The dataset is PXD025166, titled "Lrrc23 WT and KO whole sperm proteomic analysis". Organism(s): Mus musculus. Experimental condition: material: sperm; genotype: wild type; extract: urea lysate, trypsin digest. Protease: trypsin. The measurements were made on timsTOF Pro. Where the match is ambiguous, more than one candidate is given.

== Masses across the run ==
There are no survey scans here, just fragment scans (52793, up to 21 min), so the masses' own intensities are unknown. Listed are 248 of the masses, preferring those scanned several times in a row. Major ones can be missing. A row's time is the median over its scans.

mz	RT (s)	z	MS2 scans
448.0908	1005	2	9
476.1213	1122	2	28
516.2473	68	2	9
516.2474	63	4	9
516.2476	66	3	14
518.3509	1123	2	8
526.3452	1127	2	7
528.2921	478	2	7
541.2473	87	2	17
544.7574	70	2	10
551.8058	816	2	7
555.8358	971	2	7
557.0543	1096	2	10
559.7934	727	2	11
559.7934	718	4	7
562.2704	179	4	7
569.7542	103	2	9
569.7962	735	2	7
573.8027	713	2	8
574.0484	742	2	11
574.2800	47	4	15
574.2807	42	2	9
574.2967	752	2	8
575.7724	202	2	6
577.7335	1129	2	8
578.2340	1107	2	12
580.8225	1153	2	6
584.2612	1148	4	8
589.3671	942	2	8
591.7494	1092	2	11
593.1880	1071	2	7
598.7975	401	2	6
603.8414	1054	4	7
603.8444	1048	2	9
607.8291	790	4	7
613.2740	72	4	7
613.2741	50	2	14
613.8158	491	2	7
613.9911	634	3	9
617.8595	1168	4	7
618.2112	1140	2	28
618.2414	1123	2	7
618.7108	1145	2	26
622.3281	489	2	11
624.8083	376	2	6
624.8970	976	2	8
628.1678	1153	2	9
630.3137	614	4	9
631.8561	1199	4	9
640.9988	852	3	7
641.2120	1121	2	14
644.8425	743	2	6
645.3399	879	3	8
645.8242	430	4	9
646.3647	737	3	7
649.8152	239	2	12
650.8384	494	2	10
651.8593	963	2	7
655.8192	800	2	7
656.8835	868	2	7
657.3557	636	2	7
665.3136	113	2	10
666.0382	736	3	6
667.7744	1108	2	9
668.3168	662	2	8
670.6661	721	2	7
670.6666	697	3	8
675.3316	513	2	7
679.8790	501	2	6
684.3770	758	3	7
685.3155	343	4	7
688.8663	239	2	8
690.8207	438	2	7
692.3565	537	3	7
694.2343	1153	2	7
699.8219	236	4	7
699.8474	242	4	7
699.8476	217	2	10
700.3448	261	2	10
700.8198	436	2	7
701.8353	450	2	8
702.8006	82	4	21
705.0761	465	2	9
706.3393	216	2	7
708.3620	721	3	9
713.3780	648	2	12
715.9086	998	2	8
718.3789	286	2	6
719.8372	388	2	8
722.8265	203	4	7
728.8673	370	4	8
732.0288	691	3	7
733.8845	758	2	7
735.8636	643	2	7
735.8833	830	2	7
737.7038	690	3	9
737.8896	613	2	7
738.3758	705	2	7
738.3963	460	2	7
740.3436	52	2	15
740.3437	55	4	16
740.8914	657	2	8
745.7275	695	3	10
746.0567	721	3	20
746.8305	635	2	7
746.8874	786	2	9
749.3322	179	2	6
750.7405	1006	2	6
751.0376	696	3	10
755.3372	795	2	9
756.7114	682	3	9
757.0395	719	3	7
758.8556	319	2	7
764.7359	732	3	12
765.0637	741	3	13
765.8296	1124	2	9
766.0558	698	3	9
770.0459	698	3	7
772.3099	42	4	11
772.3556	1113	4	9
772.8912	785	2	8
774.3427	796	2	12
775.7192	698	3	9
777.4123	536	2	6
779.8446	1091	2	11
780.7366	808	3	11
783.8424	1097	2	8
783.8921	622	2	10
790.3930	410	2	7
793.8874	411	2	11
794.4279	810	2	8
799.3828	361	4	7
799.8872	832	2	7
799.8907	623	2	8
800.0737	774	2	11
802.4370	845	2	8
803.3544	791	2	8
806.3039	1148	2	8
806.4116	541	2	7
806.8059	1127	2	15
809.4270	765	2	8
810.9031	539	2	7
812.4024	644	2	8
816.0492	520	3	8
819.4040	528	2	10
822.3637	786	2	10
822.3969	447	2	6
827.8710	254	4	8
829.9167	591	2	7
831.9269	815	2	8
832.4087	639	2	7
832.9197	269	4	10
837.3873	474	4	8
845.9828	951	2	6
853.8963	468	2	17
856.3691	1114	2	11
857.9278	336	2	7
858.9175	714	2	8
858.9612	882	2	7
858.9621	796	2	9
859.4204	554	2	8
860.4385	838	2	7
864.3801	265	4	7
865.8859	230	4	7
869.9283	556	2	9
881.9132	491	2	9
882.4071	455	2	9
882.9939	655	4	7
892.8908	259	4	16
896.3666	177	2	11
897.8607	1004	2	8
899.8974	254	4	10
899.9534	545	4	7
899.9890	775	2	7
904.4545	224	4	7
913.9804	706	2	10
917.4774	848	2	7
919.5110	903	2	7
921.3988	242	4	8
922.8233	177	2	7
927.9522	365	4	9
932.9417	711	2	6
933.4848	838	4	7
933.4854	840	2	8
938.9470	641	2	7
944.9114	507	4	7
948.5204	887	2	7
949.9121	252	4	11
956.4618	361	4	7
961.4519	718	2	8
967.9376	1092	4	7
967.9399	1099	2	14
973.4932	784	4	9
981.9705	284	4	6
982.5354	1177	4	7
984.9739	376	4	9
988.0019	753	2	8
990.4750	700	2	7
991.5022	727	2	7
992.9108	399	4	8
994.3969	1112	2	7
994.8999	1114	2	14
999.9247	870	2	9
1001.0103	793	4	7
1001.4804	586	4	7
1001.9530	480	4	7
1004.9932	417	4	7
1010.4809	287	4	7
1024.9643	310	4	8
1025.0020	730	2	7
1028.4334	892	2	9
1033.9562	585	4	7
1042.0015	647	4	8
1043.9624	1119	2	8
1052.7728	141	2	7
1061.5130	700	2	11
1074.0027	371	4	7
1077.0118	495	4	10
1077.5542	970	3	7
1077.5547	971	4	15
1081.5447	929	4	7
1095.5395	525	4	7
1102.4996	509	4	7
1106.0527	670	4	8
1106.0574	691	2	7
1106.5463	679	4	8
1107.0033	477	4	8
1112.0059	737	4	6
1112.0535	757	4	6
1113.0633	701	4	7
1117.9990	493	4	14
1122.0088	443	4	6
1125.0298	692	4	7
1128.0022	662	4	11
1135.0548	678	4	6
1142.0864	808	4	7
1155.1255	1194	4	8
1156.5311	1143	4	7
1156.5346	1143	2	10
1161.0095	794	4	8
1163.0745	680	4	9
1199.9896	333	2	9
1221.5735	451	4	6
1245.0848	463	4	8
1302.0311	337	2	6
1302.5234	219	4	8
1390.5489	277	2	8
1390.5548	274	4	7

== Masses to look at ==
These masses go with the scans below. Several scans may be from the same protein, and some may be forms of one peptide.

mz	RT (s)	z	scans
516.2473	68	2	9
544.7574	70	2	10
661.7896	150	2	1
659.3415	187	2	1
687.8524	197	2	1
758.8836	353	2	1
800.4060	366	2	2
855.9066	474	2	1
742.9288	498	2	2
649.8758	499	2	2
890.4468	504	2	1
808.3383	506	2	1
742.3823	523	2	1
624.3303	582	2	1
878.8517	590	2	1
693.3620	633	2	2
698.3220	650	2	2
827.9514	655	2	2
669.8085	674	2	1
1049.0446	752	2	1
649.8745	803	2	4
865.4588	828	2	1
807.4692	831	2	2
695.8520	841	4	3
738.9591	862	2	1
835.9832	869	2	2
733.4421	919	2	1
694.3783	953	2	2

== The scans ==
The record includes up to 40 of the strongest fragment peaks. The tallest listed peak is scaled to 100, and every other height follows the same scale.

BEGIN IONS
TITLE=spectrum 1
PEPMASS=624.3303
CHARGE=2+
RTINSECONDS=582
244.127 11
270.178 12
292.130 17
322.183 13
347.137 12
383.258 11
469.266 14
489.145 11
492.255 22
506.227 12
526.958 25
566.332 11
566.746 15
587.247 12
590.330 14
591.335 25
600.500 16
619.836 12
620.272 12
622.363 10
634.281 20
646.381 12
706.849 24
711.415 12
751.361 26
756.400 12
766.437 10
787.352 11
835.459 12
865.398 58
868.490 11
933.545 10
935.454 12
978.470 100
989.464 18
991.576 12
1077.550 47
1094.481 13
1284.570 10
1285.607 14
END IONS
What each peak is:
y4	492.255
y5	591.335
y6	751.361
y7	865.398
y8	978.470
y9	1077.550
b2	270.178
b3	383.258
b6	756.400
Potential peptides:
1) [+57.0215]-LVLNC[+57.0215]VGPYR (very likely)
Source protein: Saccharopine dehydrogenase-like oxidoreductase (Sccpdh, Q8R127)

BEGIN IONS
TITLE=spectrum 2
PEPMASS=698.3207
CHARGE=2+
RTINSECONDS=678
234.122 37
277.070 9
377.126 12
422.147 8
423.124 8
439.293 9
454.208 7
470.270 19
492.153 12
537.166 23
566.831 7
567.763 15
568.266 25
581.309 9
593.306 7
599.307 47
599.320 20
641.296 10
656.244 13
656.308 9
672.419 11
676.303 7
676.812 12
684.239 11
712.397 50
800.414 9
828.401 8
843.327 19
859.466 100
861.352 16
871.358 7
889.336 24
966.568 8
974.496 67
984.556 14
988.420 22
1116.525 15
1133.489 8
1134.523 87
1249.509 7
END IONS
What each peak is:
y4	470.270
y5	599.320
y6	712.397
y7	859.466
y8	974.496
y9	1134.523
y9++	567.763
y10++	641.296
b3	422.147
b4	537.166
b5	684.239
b10	1249.509
y5-H2O	581.309
y9-H2O	1116.525
a2	234.122
a5	656.244
Potential peptides:
1) [+57.0215]-GFC[+57.0215]DFLESHVK (very likely)
Source protein: Protein disulfide-isomerase-like protein of the testis (Pdilt, Q9DAN1)

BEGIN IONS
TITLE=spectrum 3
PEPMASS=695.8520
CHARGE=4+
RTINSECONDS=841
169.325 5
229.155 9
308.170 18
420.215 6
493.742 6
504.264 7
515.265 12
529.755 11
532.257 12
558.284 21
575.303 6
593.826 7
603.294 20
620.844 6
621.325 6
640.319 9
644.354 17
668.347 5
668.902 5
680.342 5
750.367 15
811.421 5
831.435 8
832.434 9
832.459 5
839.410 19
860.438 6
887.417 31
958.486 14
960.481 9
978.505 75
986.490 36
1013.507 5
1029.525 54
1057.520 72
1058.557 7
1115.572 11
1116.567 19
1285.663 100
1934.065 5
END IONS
What each peak is: nothing assigned
Potential peptides: unidentified

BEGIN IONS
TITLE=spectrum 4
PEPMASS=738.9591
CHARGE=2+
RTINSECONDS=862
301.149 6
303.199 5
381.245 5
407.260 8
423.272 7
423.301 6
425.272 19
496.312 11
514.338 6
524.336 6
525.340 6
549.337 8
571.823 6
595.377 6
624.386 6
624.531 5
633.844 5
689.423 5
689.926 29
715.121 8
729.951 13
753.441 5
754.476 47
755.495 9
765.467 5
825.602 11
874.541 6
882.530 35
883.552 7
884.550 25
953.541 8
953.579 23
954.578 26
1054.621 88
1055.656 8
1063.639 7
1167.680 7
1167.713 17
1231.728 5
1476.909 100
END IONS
What each peak is:
y3	303.199
y8	754.476
y10	882.530
y11	953.579
y12	1054.621
y13	1167.713
y15++	689.423
b4	423.301
b5	524.336
b6	595.377
b14	1231.728
p-H2O++	729.951
p	1476.909
internal TAGA	301.149
internal PLLT	425.272
internal PLLTA	496.312
y11 13C	954.578
Potential peptides:
1) VPLLTAGAPALGIGVK (near certain)
Source protein: Atrial natriuretic peptide receptor 1 (Npr1, P18293)

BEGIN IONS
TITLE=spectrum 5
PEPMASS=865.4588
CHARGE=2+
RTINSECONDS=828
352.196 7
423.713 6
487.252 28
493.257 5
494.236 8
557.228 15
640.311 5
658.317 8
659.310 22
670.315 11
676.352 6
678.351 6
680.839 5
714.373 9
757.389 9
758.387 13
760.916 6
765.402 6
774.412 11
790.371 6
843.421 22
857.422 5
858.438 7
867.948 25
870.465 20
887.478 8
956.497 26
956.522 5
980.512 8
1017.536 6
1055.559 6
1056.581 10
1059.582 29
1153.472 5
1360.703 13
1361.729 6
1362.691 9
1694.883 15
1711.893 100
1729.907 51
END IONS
What each peak is:
y4	487.252
y6	714.373
y7	843.421
y8	956.497
y9	1055.559
y12	1360.703
b7	774.412
b8	887.478
b3-H2O	352.196
b6-NH3	658.317
b7-NH3	757.389
b8-NH3	870.465
p	1729.907
Potential peptides:
1) QQLTGFVIELNPENK (very likely)
Source protein: Protein disulfide-isomerase-like protein of the testis (Pdilt, Q9DAN1)

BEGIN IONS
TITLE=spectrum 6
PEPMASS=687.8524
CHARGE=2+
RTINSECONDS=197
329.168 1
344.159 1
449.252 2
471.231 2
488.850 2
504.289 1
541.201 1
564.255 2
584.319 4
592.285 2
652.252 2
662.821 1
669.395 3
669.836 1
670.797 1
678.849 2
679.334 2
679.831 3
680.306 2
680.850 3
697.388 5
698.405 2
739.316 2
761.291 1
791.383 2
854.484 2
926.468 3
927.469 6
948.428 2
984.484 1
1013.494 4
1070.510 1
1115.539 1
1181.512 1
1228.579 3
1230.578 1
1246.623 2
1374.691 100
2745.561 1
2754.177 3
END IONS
What each peak is:
y5	564.255
y7	791.383
b3	471.231
b4	584.319
b5	697.388
b7	926.468
b8	1013.494
b10	1228.579
a5	669.395
p-H2O++	678.849
p-NH3++	679.334
p	1374.691
p-NH3++ 13C	679.831
Potential peptides:
1) [+57.0215]-RQELINDSTNK (toss-up)
2) RQE[+57.0215]LINDSTNK (long shot)
Source protein: Protein disulfide-isomerase-like protein of the testis (Pdilt, Q9DAN1), if the peptide is right

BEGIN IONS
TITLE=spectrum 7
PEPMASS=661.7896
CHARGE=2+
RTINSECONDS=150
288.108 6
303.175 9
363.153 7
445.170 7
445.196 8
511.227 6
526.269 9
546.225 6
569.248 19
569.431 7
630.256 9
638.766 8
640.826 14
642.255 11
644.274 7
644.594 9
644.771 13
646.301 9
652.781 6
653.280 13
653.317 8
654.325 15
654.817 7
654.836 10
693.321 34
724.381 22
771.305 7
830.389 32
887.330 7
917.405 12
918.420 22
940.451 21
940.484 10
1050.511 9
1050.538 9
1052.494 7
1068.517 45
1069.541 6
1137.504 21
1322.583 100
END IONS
What each peak is:
y6	693.321
y7	830.389
y8	917.405
y10	1137.504
y10++	569.248
b6	630.256
b8-NH3	771.305
p-H2O++	652.781
p-NH3++	653.280
Potential peptides:
1) GQGYSHGTC[+57.0215]VEK (likely)
Source protein: Saccharopine dehydrogenase-like oxidoreductase (Sccpdh, Q8R127), if the peptide is right

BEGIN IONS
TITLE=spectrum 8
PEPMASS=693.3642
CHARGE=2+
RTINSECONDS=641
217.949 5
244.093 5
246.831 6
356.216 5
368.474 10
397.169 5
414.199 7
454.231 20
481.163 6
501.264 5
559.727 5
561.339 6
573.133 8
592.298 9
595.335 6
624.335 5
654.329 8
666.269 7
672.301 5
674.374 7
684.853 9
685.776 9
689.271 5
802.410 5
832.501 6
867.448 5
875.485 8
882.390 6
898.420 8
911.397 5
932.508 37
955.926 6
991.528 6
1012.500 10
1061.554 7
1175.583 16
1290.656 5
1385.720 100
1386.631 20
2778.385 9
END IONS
What each peak is:
y8	875.485
y9	932.508
y10	1061.554
y11	1175.583
b4	454.231
b10	1012.500
b9-NH3	882.390
p-NH3++	684.853
internal EGG	244.093
internal INEG	414.199
Potential peptides:
1) PINEGGTTELLNK (very likely)
Source protein: Leucine zipper transcription factor-like protein 1 (Lztfl1, Q9JHQ5)

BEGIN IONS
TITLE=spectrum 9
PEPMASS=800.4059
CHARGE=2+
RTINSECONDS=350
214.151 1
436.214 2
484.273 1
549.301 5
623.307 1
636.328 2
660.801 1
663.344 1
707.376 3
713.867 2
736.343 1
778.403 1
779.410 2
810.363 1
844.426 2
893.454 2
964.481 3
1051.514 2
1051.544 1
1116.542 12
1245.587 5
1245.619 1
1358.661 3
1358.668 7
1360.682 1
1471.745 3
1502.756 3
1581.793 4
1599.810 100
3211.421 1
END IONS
What each peak is:
y5	549.301
y6	636.328
y7	707.376
y8	844.426
y11	1116.542
y12	1245.587
y12++	623.307
y13	1358.668
y14	1471.745
b4	484.273
b8	893.454
b9	964.481
b10	1051.514
a2	214.151
p	1599.810
Potential peptides:
1) [+57.0215]-AIIEGSQHASPGFTK (very likely)
Source protein: Testis anion transporter 1 (Slc26a8, Q8R0C3)

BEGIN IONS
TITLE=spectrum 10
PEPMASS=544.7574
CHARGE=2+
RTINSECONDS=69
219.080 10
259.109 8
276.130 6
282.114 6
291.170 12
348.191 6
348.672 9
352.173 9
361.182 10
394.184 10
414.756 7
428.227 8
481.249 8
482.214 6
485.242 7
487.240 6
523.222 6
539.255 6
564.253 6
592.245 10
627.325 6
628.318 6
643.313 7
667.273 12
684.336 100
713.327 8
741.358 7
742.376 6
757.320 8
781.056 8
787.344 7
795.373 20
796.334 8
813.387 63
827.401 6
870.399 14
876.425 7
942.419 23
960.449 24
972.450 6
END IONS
What each peak is: nothing assigned
Potential peptides: none found

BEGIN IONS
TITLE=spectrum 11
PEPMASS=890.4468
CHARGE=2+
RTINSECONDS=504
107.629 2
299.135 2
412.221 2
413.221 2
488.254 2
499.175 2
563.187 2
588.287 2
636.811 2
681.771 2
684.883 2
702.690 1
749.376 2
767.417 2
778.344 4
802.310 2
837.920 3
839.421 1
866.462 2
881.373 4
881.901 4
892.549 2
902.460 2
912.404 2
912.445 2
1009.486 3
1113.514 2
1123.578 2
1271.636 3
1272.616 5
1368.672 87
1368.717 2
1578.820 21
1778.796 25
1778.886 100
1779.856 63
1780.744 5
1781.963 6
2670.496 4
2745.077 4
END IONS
What each peak is:
y12	1271.636
y13	1368.672
y15	1578.820
b3	299.135
b4	412.221
Potential peptides:
1) NSPLPPPEASESLAQSR (very likely)
Source protein: Testis anion transporter 1 (Slc26a8, Q8R0C3)

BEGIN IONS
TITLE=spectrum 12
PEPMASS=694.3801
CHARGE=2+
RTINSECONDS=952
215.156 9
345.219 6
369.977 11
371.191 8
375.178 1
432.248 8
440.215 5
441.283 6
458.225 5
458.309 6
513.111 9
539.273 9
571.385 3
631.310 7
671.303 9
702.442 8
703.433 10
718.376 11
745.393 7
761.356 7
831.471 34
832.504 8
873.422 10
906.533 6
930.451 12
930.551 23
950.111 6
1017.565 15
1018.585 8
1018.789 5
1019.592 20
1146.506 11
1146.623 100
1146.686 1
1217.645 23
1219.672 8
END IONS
What each peak is:
y3	345.219
y4	458.309
y5	571.385
y6	702.442
y7	831.471
y8	930.551
y9	1017.565
y10	1146.623
y11	1217.645
b3	371.191
b4	458.225
b8	930.451
y4-NH3	441.283
b4-H2O	440.215
b5-H2O	539.273
Potential peptides:
1) [+57.0215]-IAESVEMLILGR (very likely)
Source protein: Solute carrier family 2, facilitated glucose transporter member 3 (Slc2a3, P32037)

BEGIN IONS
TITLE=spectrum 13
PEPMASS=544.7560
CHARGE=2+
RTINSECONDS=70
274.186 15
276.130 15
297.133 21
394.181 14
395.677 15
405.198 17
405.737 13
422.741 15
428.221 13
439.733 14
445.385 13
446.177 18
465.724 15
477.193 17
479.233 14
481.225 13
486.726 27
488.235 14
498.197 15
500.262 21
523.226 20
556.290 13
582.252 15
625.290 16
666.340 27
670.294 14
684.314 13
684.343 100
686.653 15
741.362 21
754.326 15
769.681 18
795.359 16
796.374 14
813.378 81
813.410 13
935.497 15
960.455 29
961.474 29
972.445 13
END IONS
What each peak is:
y4	428.221
y7	684.343
y8	813.378
y9	960.455
b2	276.130
y7-H2O	666.340
y8-H2O	795.359
y8-NH3	796.374
internal GQAH	394.181
Potential peptides:
1) [+57.0215]-AFEGQAHSGK (long shot)
Source protein: Solute carrier family 2, facilitated glucose transporter member 3 (Slc2a3, P32037), if the peptide is right

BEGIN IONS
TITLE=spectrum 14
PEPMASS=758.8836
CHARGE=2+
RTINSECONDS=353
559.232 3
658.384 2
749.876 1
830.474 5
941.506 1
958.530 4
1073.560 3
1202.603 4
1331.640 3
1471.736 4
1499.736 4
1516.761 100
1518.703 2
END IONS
What each peak is:
y5	658.384
y7	830.474
y8	958.530
y9	1073.560
y10	1202.603
y11	1331.640
b4	559.232
y8-NH3	941.506
p-H2O++	749.876
p	1516.761
Potential peptides:
1) [+57.0215]-KEEDQATEILQR (likely)
2) K[+57.0215]EEDQATEILQR (long shot)
Source protein: Solute carrier family 2, facilitated glucose transporter member 3 (Slc2a3, P32037)

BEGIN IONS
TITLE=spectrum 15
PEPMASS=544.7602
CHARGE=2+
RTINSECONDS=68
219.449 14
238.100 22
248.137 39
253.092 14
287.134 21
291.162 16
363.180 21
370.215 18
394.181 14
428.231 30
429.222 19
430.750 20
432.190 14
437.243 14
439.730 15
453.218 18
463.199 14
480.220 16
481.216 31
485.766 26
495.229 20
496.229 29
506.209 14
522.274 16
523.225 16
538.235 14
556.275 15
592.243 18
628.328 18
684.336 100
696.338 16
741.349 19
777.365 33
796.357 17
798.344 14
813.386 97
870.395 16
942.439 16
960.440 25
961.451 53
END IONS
What each peak is: nothing assigned
Potential peptides: no peptide assigned

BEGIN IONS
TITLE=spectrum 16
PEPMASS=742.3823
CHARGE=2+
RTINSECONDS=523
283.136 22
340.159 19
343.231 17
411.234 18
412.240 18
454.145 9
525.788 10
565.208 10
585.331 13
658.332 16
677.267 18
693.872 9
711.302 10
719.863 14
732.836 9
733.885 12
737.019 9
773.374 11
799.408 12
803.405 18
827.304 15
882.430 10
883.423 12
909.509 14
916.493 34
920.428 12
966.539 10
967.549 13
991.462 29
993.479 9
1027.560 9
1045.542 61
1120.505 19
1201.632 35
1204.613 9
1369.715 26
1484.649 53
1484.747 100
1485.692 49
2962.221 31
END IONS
What each peak is:
y3	343.231
y7	803.405
y8	916.493
y9	1045.542
y11	1201.632
y13	1369.715
b3	283.136
b4	340.159
b9	882.430
Potential peptides:
1) [+57.0215]-GPAGVELNSMQPVK (very likely)
Source protein: Solute carrier family 2, facilitated glucose transporter member 3 (Slc2a3, P32037)

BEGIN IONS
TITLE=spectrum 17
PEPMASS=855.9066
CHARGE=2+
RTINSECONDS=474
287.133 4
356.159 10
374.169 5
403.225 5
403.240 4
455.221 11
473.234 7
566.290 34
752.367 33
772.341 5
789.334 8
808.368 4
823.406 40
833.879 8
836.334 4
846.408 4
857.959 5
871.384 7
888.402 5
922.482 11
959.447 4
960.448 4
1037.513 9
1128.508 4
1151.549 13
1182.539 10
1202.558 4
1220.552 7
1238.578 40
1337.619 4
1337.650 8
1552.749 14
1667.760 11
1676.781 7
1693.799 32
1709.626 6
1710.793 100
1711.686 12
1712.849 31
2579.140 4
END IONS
What each peak is:
y3	403.225
y4	566.290
y5	752.367
y6	823.406
y7	922.482
y8	1037.513
y9	1151.549
y10	1238.578
y11	1337.650
y13	1552.749
b3	287.133
b4	374.169
b5	473.234
b8	789.334
b9	888.402
b10	959.447
y10-H2O	1220.552
b4-H2O	356.159
b5-H2O	455.221
b9-NH3	871.384
b11-NH3	1128.508
b10 13C	960.448
Potential peptides:
1) ASQSVSNDVAWYQQK (near certain)
Source protein: Immunoglobulin kappa variable 6-32 (Igkv6-32, A0A140T8N9)

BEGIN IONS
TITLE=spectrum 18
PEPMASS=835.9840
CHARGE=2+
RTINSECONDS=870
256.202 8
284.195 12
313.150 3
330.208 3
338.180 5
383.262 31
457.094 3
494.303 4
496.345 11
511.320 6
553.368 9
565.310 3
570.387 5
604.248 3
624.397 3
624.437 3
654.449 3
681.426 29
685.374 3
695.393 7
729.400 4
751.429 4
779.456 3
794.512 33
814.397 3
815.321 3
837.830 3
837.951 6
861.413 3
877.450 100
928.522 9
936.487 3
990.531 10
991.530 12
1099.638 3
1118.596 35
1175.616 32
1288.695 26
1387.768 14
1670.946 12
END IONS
What each peak is:
y2	338.180
y4	565.310
y7	877.450
y8	990.531
y9	1118.596
y10	1175.616
y11	1288.695
y12	1387.768
b2	284.195
b3	383.262
b4	496.345
b5	553.368
b6	681.426
b7	794.512
y12-H2O++	685.374
a2	256.202
p	1670.946
internal PNT	313.150
Potential peptides:
1) [+57.0215]-ILVLGQIPNTNIYR (likely)
Source protein: Testis anion transporter 1 (Slc26a8, Q8R0C3), if the peptide is right

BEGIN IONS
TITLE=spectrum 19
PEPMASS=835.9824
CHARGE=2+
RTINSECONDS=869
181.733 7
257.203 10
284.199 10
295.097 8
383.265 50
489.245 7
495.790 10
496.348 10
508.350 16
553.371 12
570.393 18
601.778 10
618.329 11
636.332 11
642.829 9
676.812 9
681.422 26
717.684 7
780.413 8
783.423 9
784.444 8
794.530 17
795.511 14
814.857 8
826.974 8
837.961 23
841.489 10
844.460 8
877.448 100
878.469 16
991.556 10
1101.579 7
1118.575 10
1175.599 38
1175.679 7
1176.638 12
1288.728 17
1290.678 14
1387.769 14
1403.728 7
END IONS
What each peak is:
y6	780.413
y7	877.448
y9	1118.575
y10	1175.599
y12	1387.769
b2	284.199
b3	383.265
b4	496.348
b5	553.371
b6	681.422
y9-NH3	1101.579
y11-NH3++	636.332
p-H2O++	826.974
Potential peptides:
1) [+57.0215]-ILVLGQIPNTNIYR (likely)
Source protein: Testis anion transporter 1 (Slc26a8, Q8R0C3), if the peptide is right

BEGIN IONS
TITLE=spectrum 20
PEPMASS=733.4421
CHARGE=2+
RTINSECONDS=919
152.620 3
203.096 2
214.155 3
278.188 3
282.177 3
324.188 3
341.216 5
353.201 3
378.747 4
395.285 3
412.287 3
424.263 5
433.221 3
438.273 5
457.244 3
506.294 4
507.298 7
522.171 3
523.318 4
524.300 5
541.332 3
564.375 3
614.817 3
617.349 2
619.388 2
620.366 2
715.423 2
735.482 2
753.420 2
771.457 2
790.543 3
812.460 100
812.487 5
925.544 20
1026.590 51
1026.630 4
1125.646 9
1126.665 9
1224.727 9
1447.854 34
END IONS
What each peak is:
y8	812.460
y9	925.544
y10	1026.590
y12	1224.727
b3	341.216
b5	541.332
b3-NH3	324.188
b5-H2O	523.318
a2	214.155
Potential peptides:
1) QLVVTLPVALADAR (very likely)
Source protein: Protein kintoun (Dnaaf2, Q8BPI1)

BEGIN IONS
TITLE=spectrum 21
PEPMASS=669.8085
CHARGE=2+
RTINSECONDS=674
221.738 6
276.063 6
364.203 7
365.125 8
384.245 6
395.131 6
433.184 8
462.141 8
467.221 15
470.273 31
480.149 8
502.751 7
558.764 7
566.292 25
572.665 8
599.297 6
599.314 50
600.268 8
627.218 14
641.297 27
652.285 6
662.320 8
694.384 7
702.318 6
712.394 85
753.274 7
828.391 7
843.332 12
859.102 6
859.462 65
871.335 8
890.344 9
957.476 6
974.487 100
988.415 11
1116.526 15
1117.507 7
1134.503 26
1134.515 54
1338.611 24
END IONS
Relative to scan 2, the neutral mass is about 57.02 Da lighter. Shared peaks include scan 2's y4, y5, y6, y7, y8, y9 and y10++. Shifted by that mass: scan 2's b3 to 365.125, b4 to 480.149, b5 to 627.218.
What each peak is:
y4	470.273
y5	599.314
y6	712.394
y7	859.462
y8	974.487
y9	1134.515
y10++	641.297
b3	365.125
b4	480.149
b5	627.218
y6-H2O	694.384
b4-H2O	462.141
p	1338.611
internal C[+57.0215]D	276.063
internal LESH	467.221
Potential peptides:
1) GFC[+57.0215]DFLESHVK (near certain)
Source protein: Protein disulfide-isomerase-like protein of the testis (Pdilt, Q9DAN1)

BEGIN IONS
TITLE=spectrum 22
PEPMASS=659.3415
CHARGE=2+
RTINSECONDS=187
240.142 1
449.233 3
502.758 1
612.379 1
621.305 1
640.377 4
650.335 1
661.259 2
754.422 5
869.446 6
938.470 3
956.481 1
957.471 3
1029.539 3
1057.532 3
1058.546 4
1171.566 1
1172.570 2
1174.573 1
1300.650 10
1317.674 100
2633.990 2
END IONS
What each peak is:
y4	449.233
b5	640.377
b6	754.422
b7	869.446
b8	956.481
b9	1057.532
b10	1171.566
b8-H2O	938.470
a5	612.379
p-H2O++	650.335
p	1317.674
Potential peptides:
1) RQELINDSTNK (near certain)
Source protein: Protein disulfide-isomerase-like protein of the testis (Pdilt, Q9DAN1)

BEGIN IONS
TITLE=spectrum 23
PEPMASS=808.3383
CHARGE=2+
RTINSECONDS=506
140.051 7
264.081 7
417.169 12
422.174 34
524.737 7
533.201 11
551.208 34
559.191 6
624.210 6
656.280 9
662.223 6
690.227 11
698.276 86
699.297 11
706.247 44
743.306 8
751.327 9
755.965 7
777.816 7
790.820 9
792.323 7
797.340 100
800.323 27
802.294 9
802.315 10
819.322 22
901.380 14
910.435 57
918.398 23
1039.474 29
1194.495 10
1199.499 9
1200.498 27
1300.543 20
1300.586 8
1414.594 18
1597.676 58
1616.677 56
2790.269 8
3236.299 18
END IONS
What each peak is:
y3	422.174
y4	551.208
y5	698.276
y6	797.340
y7	910.435
y8	1039.474
y9	1199.499
y10	1300.543
y11	1414.594
y12++	751.327
b4	417.169
b6	706.247
b7	819.322
b8	918.398
b10	1194.495
y4-H2O	533.201
y11-NH3++	699.297
b5-H2O	559.191
b7-NH3	802.294
b8-NH3	901.380
Potential peptides:
1) [+57.0215]-GSNTC[+57.0215]ELVFEDC[+57.0215]K (very likely)
Source protein: Isovaleryl-CoA dehydrogenase, mitochondrial (Ivd, Q9JHI5)

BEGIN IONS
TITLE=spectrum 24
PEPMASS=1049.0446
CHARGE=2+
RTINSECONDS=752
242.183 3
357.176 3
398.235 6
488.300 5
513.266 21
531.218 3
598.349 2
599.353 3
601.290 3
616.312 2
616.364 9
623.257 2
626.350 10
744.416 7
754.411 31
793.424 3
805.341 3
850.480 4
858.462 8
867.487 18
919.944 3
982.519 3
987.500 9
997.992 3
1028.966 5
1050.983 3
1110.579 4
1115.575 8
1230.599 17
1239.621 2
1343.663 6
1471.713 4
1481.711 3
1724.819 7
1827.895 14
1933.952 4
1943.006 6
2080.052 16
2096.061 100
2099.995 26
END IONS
What each peak is:
y4	488.300
y5	616.364
y6	744.416
y7	858.462
y8	987.500
y9	1115.575
y10	1230.599
y11	1343.663
y12	1471.713
y15	1827.895
b3	398.235
b4	513.266
b5	626.350
b6	754.411
b7	867.487
b8	982.519
b9	1110.579
b10	1239.621
b12	1481.711
b14	1724.819
y5-H2O	598.349
b7-NH3	850.480
b16-NH3	1933.952
a2	242.183
internal LQD	357.176
Potential peptides:
1) [+57.0215]-VLQDLQLDQENQQDLLK (likely)
Source protein: Leucine zipper transcription factor-like protein 1 (Lztfl1, Q9JHQ5), if the peptide is right

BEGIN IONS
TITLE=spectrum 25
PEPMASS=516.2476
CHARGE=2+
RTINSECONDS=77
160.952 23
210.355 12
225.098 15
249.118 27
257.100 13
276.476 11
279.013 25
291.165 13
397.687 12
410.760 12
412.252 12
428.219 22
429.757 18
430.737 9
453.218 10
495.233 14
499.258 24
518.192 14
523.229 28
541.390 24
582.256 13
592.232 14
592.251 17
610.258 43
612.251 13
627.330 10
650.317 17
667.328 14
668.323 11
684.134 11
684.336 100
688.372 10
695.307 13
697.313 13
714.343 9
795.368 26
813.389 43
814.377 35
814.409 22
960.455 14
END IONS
What each peak is:
y3	291.165
y4	428.219
y5	499.258
y6	627.330
y7	684.336
y8	813.389
y9	960.455
y7-NH3	667.328
y8-H2O	795.368
Potential peptides:
1) AFEGQAHSGK (near certain)
Source protein: Solute carrier family 2, facilitated glucose transporter member 3 (Slc2a3, P32037)

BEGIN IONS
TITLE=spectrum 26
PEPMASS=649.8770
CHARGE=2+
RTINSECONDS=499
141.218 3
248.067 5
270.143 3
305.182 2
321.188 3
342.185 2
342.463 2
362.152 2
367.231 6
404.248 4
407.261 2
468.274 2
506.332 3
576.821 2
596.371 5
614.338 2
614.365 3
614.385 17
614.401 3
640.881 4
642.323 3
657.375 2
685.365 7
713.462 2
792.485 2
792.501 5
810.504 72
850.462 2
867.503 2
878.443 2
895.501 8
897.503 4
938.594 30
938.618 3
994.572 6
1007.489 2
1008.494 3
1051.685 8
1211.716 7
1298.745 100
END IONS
What each peak is:
y3	305.182
y4	404.248
y6	614.385
y7	713.462
y8	810.504
y9	938.594
y10	1051.685
y11	1211.716
b2	248.067
b6	685.365
b8	895.501
b9	994.572
b11++	576.821
y6-H2O	596.371
y8-H2O	792.501
a6	657.375
a8	867.503
p-H2O++	640.881
p	1298.745
internal PIVG	367.231
internal PVPI	407.261
internal PVPIV	506.332
Potential peptides:
1) SC[+57.0215]LKPVPIVGTK (near certain)
Source protein: Saccharopine dehydrogenase-like oxidoreductase (Sccpdh, Q8R127)

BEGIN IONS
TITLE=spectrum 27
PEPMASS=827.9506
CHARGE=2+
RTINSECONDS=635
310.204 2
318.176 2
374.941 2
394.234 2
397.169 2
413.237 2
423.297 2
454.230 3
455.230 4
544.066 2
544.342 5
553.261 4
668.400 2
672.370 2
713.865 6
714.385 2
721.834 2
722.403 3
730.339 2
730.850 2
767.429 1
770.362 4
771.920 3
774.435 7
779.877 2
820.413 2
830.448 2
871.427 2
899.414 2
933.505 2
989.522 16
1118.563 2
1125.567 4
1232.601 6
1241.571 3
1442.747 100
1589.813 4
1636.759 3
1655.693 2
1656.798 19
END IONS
What each peak is: nothing assigned
Potential peptides: no confident match

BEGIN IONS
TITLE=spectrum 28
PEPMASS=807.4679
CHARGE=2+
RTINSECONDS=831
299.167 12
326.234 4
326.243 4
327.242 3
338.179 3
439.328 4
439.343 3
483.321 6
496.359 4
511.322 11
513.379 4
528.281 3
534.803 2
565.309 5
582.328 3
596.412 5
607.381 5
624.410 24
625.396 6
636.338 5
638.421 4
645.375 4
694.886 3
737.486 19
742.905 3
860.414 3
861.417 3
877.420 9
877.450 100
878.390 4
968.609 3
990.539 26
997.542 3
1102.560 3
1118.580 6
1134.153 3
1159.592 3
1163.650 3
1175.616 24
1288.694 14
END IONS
What each peak is:
y2	338.179
y4	565.309
y7	877.450
y8	990.539
y9	1118.580
y10	1175.616
y11	1288.694
b3	326.243
b4	439.328
b6	624.410
b7	737.486
y7-NH3	860.414
y11-NH3++	636.338
b6-NH3	607.381
a6	596.412
y7-NH3 13C	861.417
Potential peptides:
1) ILVLGQIPNTNIYR (near certain)
Source protein: Testis anion transporter 1 (Slc26a8, Q8R0C3)

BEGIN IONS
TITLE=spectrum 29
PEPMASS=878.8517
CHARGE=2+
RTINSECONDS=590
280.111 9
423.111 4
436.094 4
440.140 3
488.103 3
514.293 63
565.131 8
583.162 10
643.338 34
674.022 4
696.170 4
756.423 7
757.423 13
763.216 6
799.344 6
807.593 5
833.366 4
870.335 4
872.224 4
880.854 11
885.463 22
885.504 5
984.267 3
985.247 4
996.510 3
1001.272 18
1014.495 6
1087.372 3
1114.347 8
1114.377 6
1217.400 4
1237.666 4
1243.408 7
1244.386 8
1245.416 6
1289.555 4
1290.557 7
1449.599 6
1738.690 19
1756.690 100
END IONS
What each peak is:
y4	514.293
y5	643.338
y6	756.423
y7	885.463
y8	1014.495
y10	1289.555
y11	1449.599
b4	583.162
b6	872.224
b7	1001.272
b8	1114.377
b9	1243.408
y8-H2O	996.510
a2	280.111
a3	440.140
p-NH3++	870.335
p	1756.690
internal C[+57.0215]DC[+57.0215]	436.094
Potential peptides:
1) C[+57.0215]FC[+57.0215]DC[+57.0215]EELEPEIR (near certain)
Source protein: Testis anion transporter 1 (Slc26a8, Q8R0C3)

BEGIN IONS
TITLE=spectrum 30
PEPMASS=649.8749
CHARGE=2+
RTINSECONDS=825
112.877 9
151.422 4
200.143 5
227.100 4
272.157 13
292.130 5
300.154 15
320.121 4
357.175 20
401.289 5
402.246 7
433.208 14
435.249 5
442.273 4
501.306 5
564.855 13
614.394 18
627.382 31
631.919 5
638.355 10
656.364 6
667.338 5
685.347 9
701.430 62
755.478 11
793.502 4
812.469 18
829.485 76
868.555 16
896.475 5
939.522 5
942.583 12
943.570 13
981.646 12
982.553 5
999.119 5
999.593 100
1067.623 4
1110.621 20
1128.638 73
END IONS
What each peak is:
y3	402.246
y4	501.306
y5	614.394
y6	701.430
y7	829.485
y8	942.583
y9	999.593
y10	1128.638
b2	300.154
b3	357.175
b6	685.347
y7-NH3	812.469
y9-NH3	982.553
y10-H2O	1110.621
b6-H2O	667.338
a2	272.157
Potential peptides:
1) [+57.0215]-IEGLQSLVNLR (very likely)
Source protein: Protein phosphatase 1 regulatory subunit 7 (Ppp1r7, Q3UM45)

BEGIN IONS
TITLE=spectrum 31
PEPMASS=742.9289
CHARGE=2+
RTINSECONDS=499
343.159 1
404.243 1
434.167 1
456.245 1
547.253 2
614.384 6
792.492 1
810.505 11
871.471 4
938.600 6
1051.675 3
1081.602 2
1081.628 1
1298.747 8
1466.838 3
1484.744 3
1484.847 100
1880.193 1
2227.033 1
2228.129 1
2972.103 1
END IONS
Against scan 26, this peptide measures about 186.10 Da heavier. Recurring here: that scan's y4, y6, y8, y9 and y10. Shifted by that mass: scan 26's b2 to 434.167 (b4 here), b6 to 871.471 (b8 here), b8 to 1081.602 (b10 here).
What each peak is:
y4	404.243
y6	614.384
y8	810.505
y9	938.600
y10	1051.675
y12	1298.747
b4	434.167
b5	547.253
b8	871.471
b10	1081.602
y8-H2O	792.492
p	1484.847
Potential peptides:
1) SVSC[+57.0215]LKPVPIVGTK (very likely)
Source protein: Saccharopine dehydrogenase-like oxidoreductase (Sccpdh, Q8R127)

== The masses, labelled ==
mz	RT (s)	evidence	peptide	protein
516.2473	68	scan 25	AFEGQAHSGK	Slc2a3
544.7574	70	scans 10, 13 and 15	[+57.0215]-AFEGQAHSGK (only a guess)	Slc2a3, if the peptide is right
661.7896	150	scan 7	GQGYSHGTC[+57.0215]VEK (uncertain)	Sccpdh, if the peptide is right
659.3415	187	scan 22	RQELINDSTNK	Pdilt
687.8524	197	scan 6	[+57.0215]-RQELINDSTNK (only a guess)	Pdilt, if the peptide is right
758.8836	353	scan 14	[+57.0215]-KEEDQATEILQR (site uncertain)	Slc2a3
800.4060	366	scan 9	[+57.0215]-AIIEGSQHASPGFTK	Slc26a8
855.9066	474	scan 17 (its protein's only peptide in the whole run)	ASQSVSNDVAWYQQK	Igkv6-32 (rests on one peptide)
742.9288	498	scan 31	SVSC[+57.0215]LKPVPIVGTK	Sccpdh
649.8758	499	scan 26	SC[+57.0215]LKPVPIVGTK	Sccpdh
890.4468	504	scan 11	NSPLPPPEASESLAQSR	Slc26a8
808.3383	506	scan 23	[+57.0215]-GSNTC[+57.0215]ELVFEDC[+57.0215]K	Ivd
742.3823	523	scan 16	[+57.0215]-GPAGVELNSMQPVK	Slc2a3
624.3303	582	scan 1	[+57.0215]-LVLNC[+57.0215]VGPYR	Sccpdh
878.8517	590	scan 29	C[+57.0215]FC[+57.0215]DC[+57.0215]EELEPEIR	Slc26a8
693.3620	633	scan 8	PINEGGTTELLNK	Lztfl1
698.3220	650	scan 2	[+57.0215]-GFC[+57.0215]DFLESHVK	Pdilt
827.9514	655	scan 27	not assigned	-
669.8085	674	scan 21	GFC[+57.0215]DFLESHVK	Pdilt
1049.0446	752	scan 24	[+57.0215]-VLQDLQLDQENQQDLLK (uncertain)	Lztfl1, if the peptide is right
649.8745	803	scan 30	[+57.0215]-IEGLQSLVNLR	Ppp1r7
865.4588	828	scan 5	QQLTGFVIELNPENK	Pdilt
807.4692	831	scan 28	ILVLGQIPNTNIYR	Slc26a8
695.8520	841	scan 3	not assigned	-
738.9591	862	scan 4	VPLLTAGAPALGIGVK	Npr1
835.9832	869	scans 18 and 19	[+57.0215]-ILVLGQIPNTNIYR (uncertain)	Slc26a8, if the peptide is right
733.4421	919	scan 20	QLVVTLPVALADAR	Dnaaf2
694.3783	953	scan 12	[+57.0215]-IAESVEMLILGR	Slc2a3

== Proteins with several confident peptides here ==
- Scans 1, 26 and 31: 3 peptides of Saccharopine dehydrogenase-like oxidoreductase (Sccpdh, Q8R127). These scans cover residues 94-103 and 215-228 of its 429 residues. Scan 7 may belong here too.
- Scans 2, 5, 21 and 22: 3 peptides of Protein disulfide-isomerase-like protein of the testis (Pdilt, Q9DAN1). These scans cover residues 230-240, 249-263 and 481-491 of its 588 residues. Scan 6 may belong here too.
- Scans 9, 11, 28 and 29: 4 peptides of Testis anion transporter 1 (Slc26a8, Q8R0C3). These scans cover residues 524-537, 607-619, 689-705 and 839-853 of its 999 residues. Scans 18 and 19 may belong here too.
- Scans 12, 14, 16 and 25: 4 peptides of Solute carrier family 2, facilitated glucose transporter member 3 (Slc2a3, P32037). These scans cover residues 113-124, 217-228 and 464-487 of its 493 residues. Scan 13 may belong here too.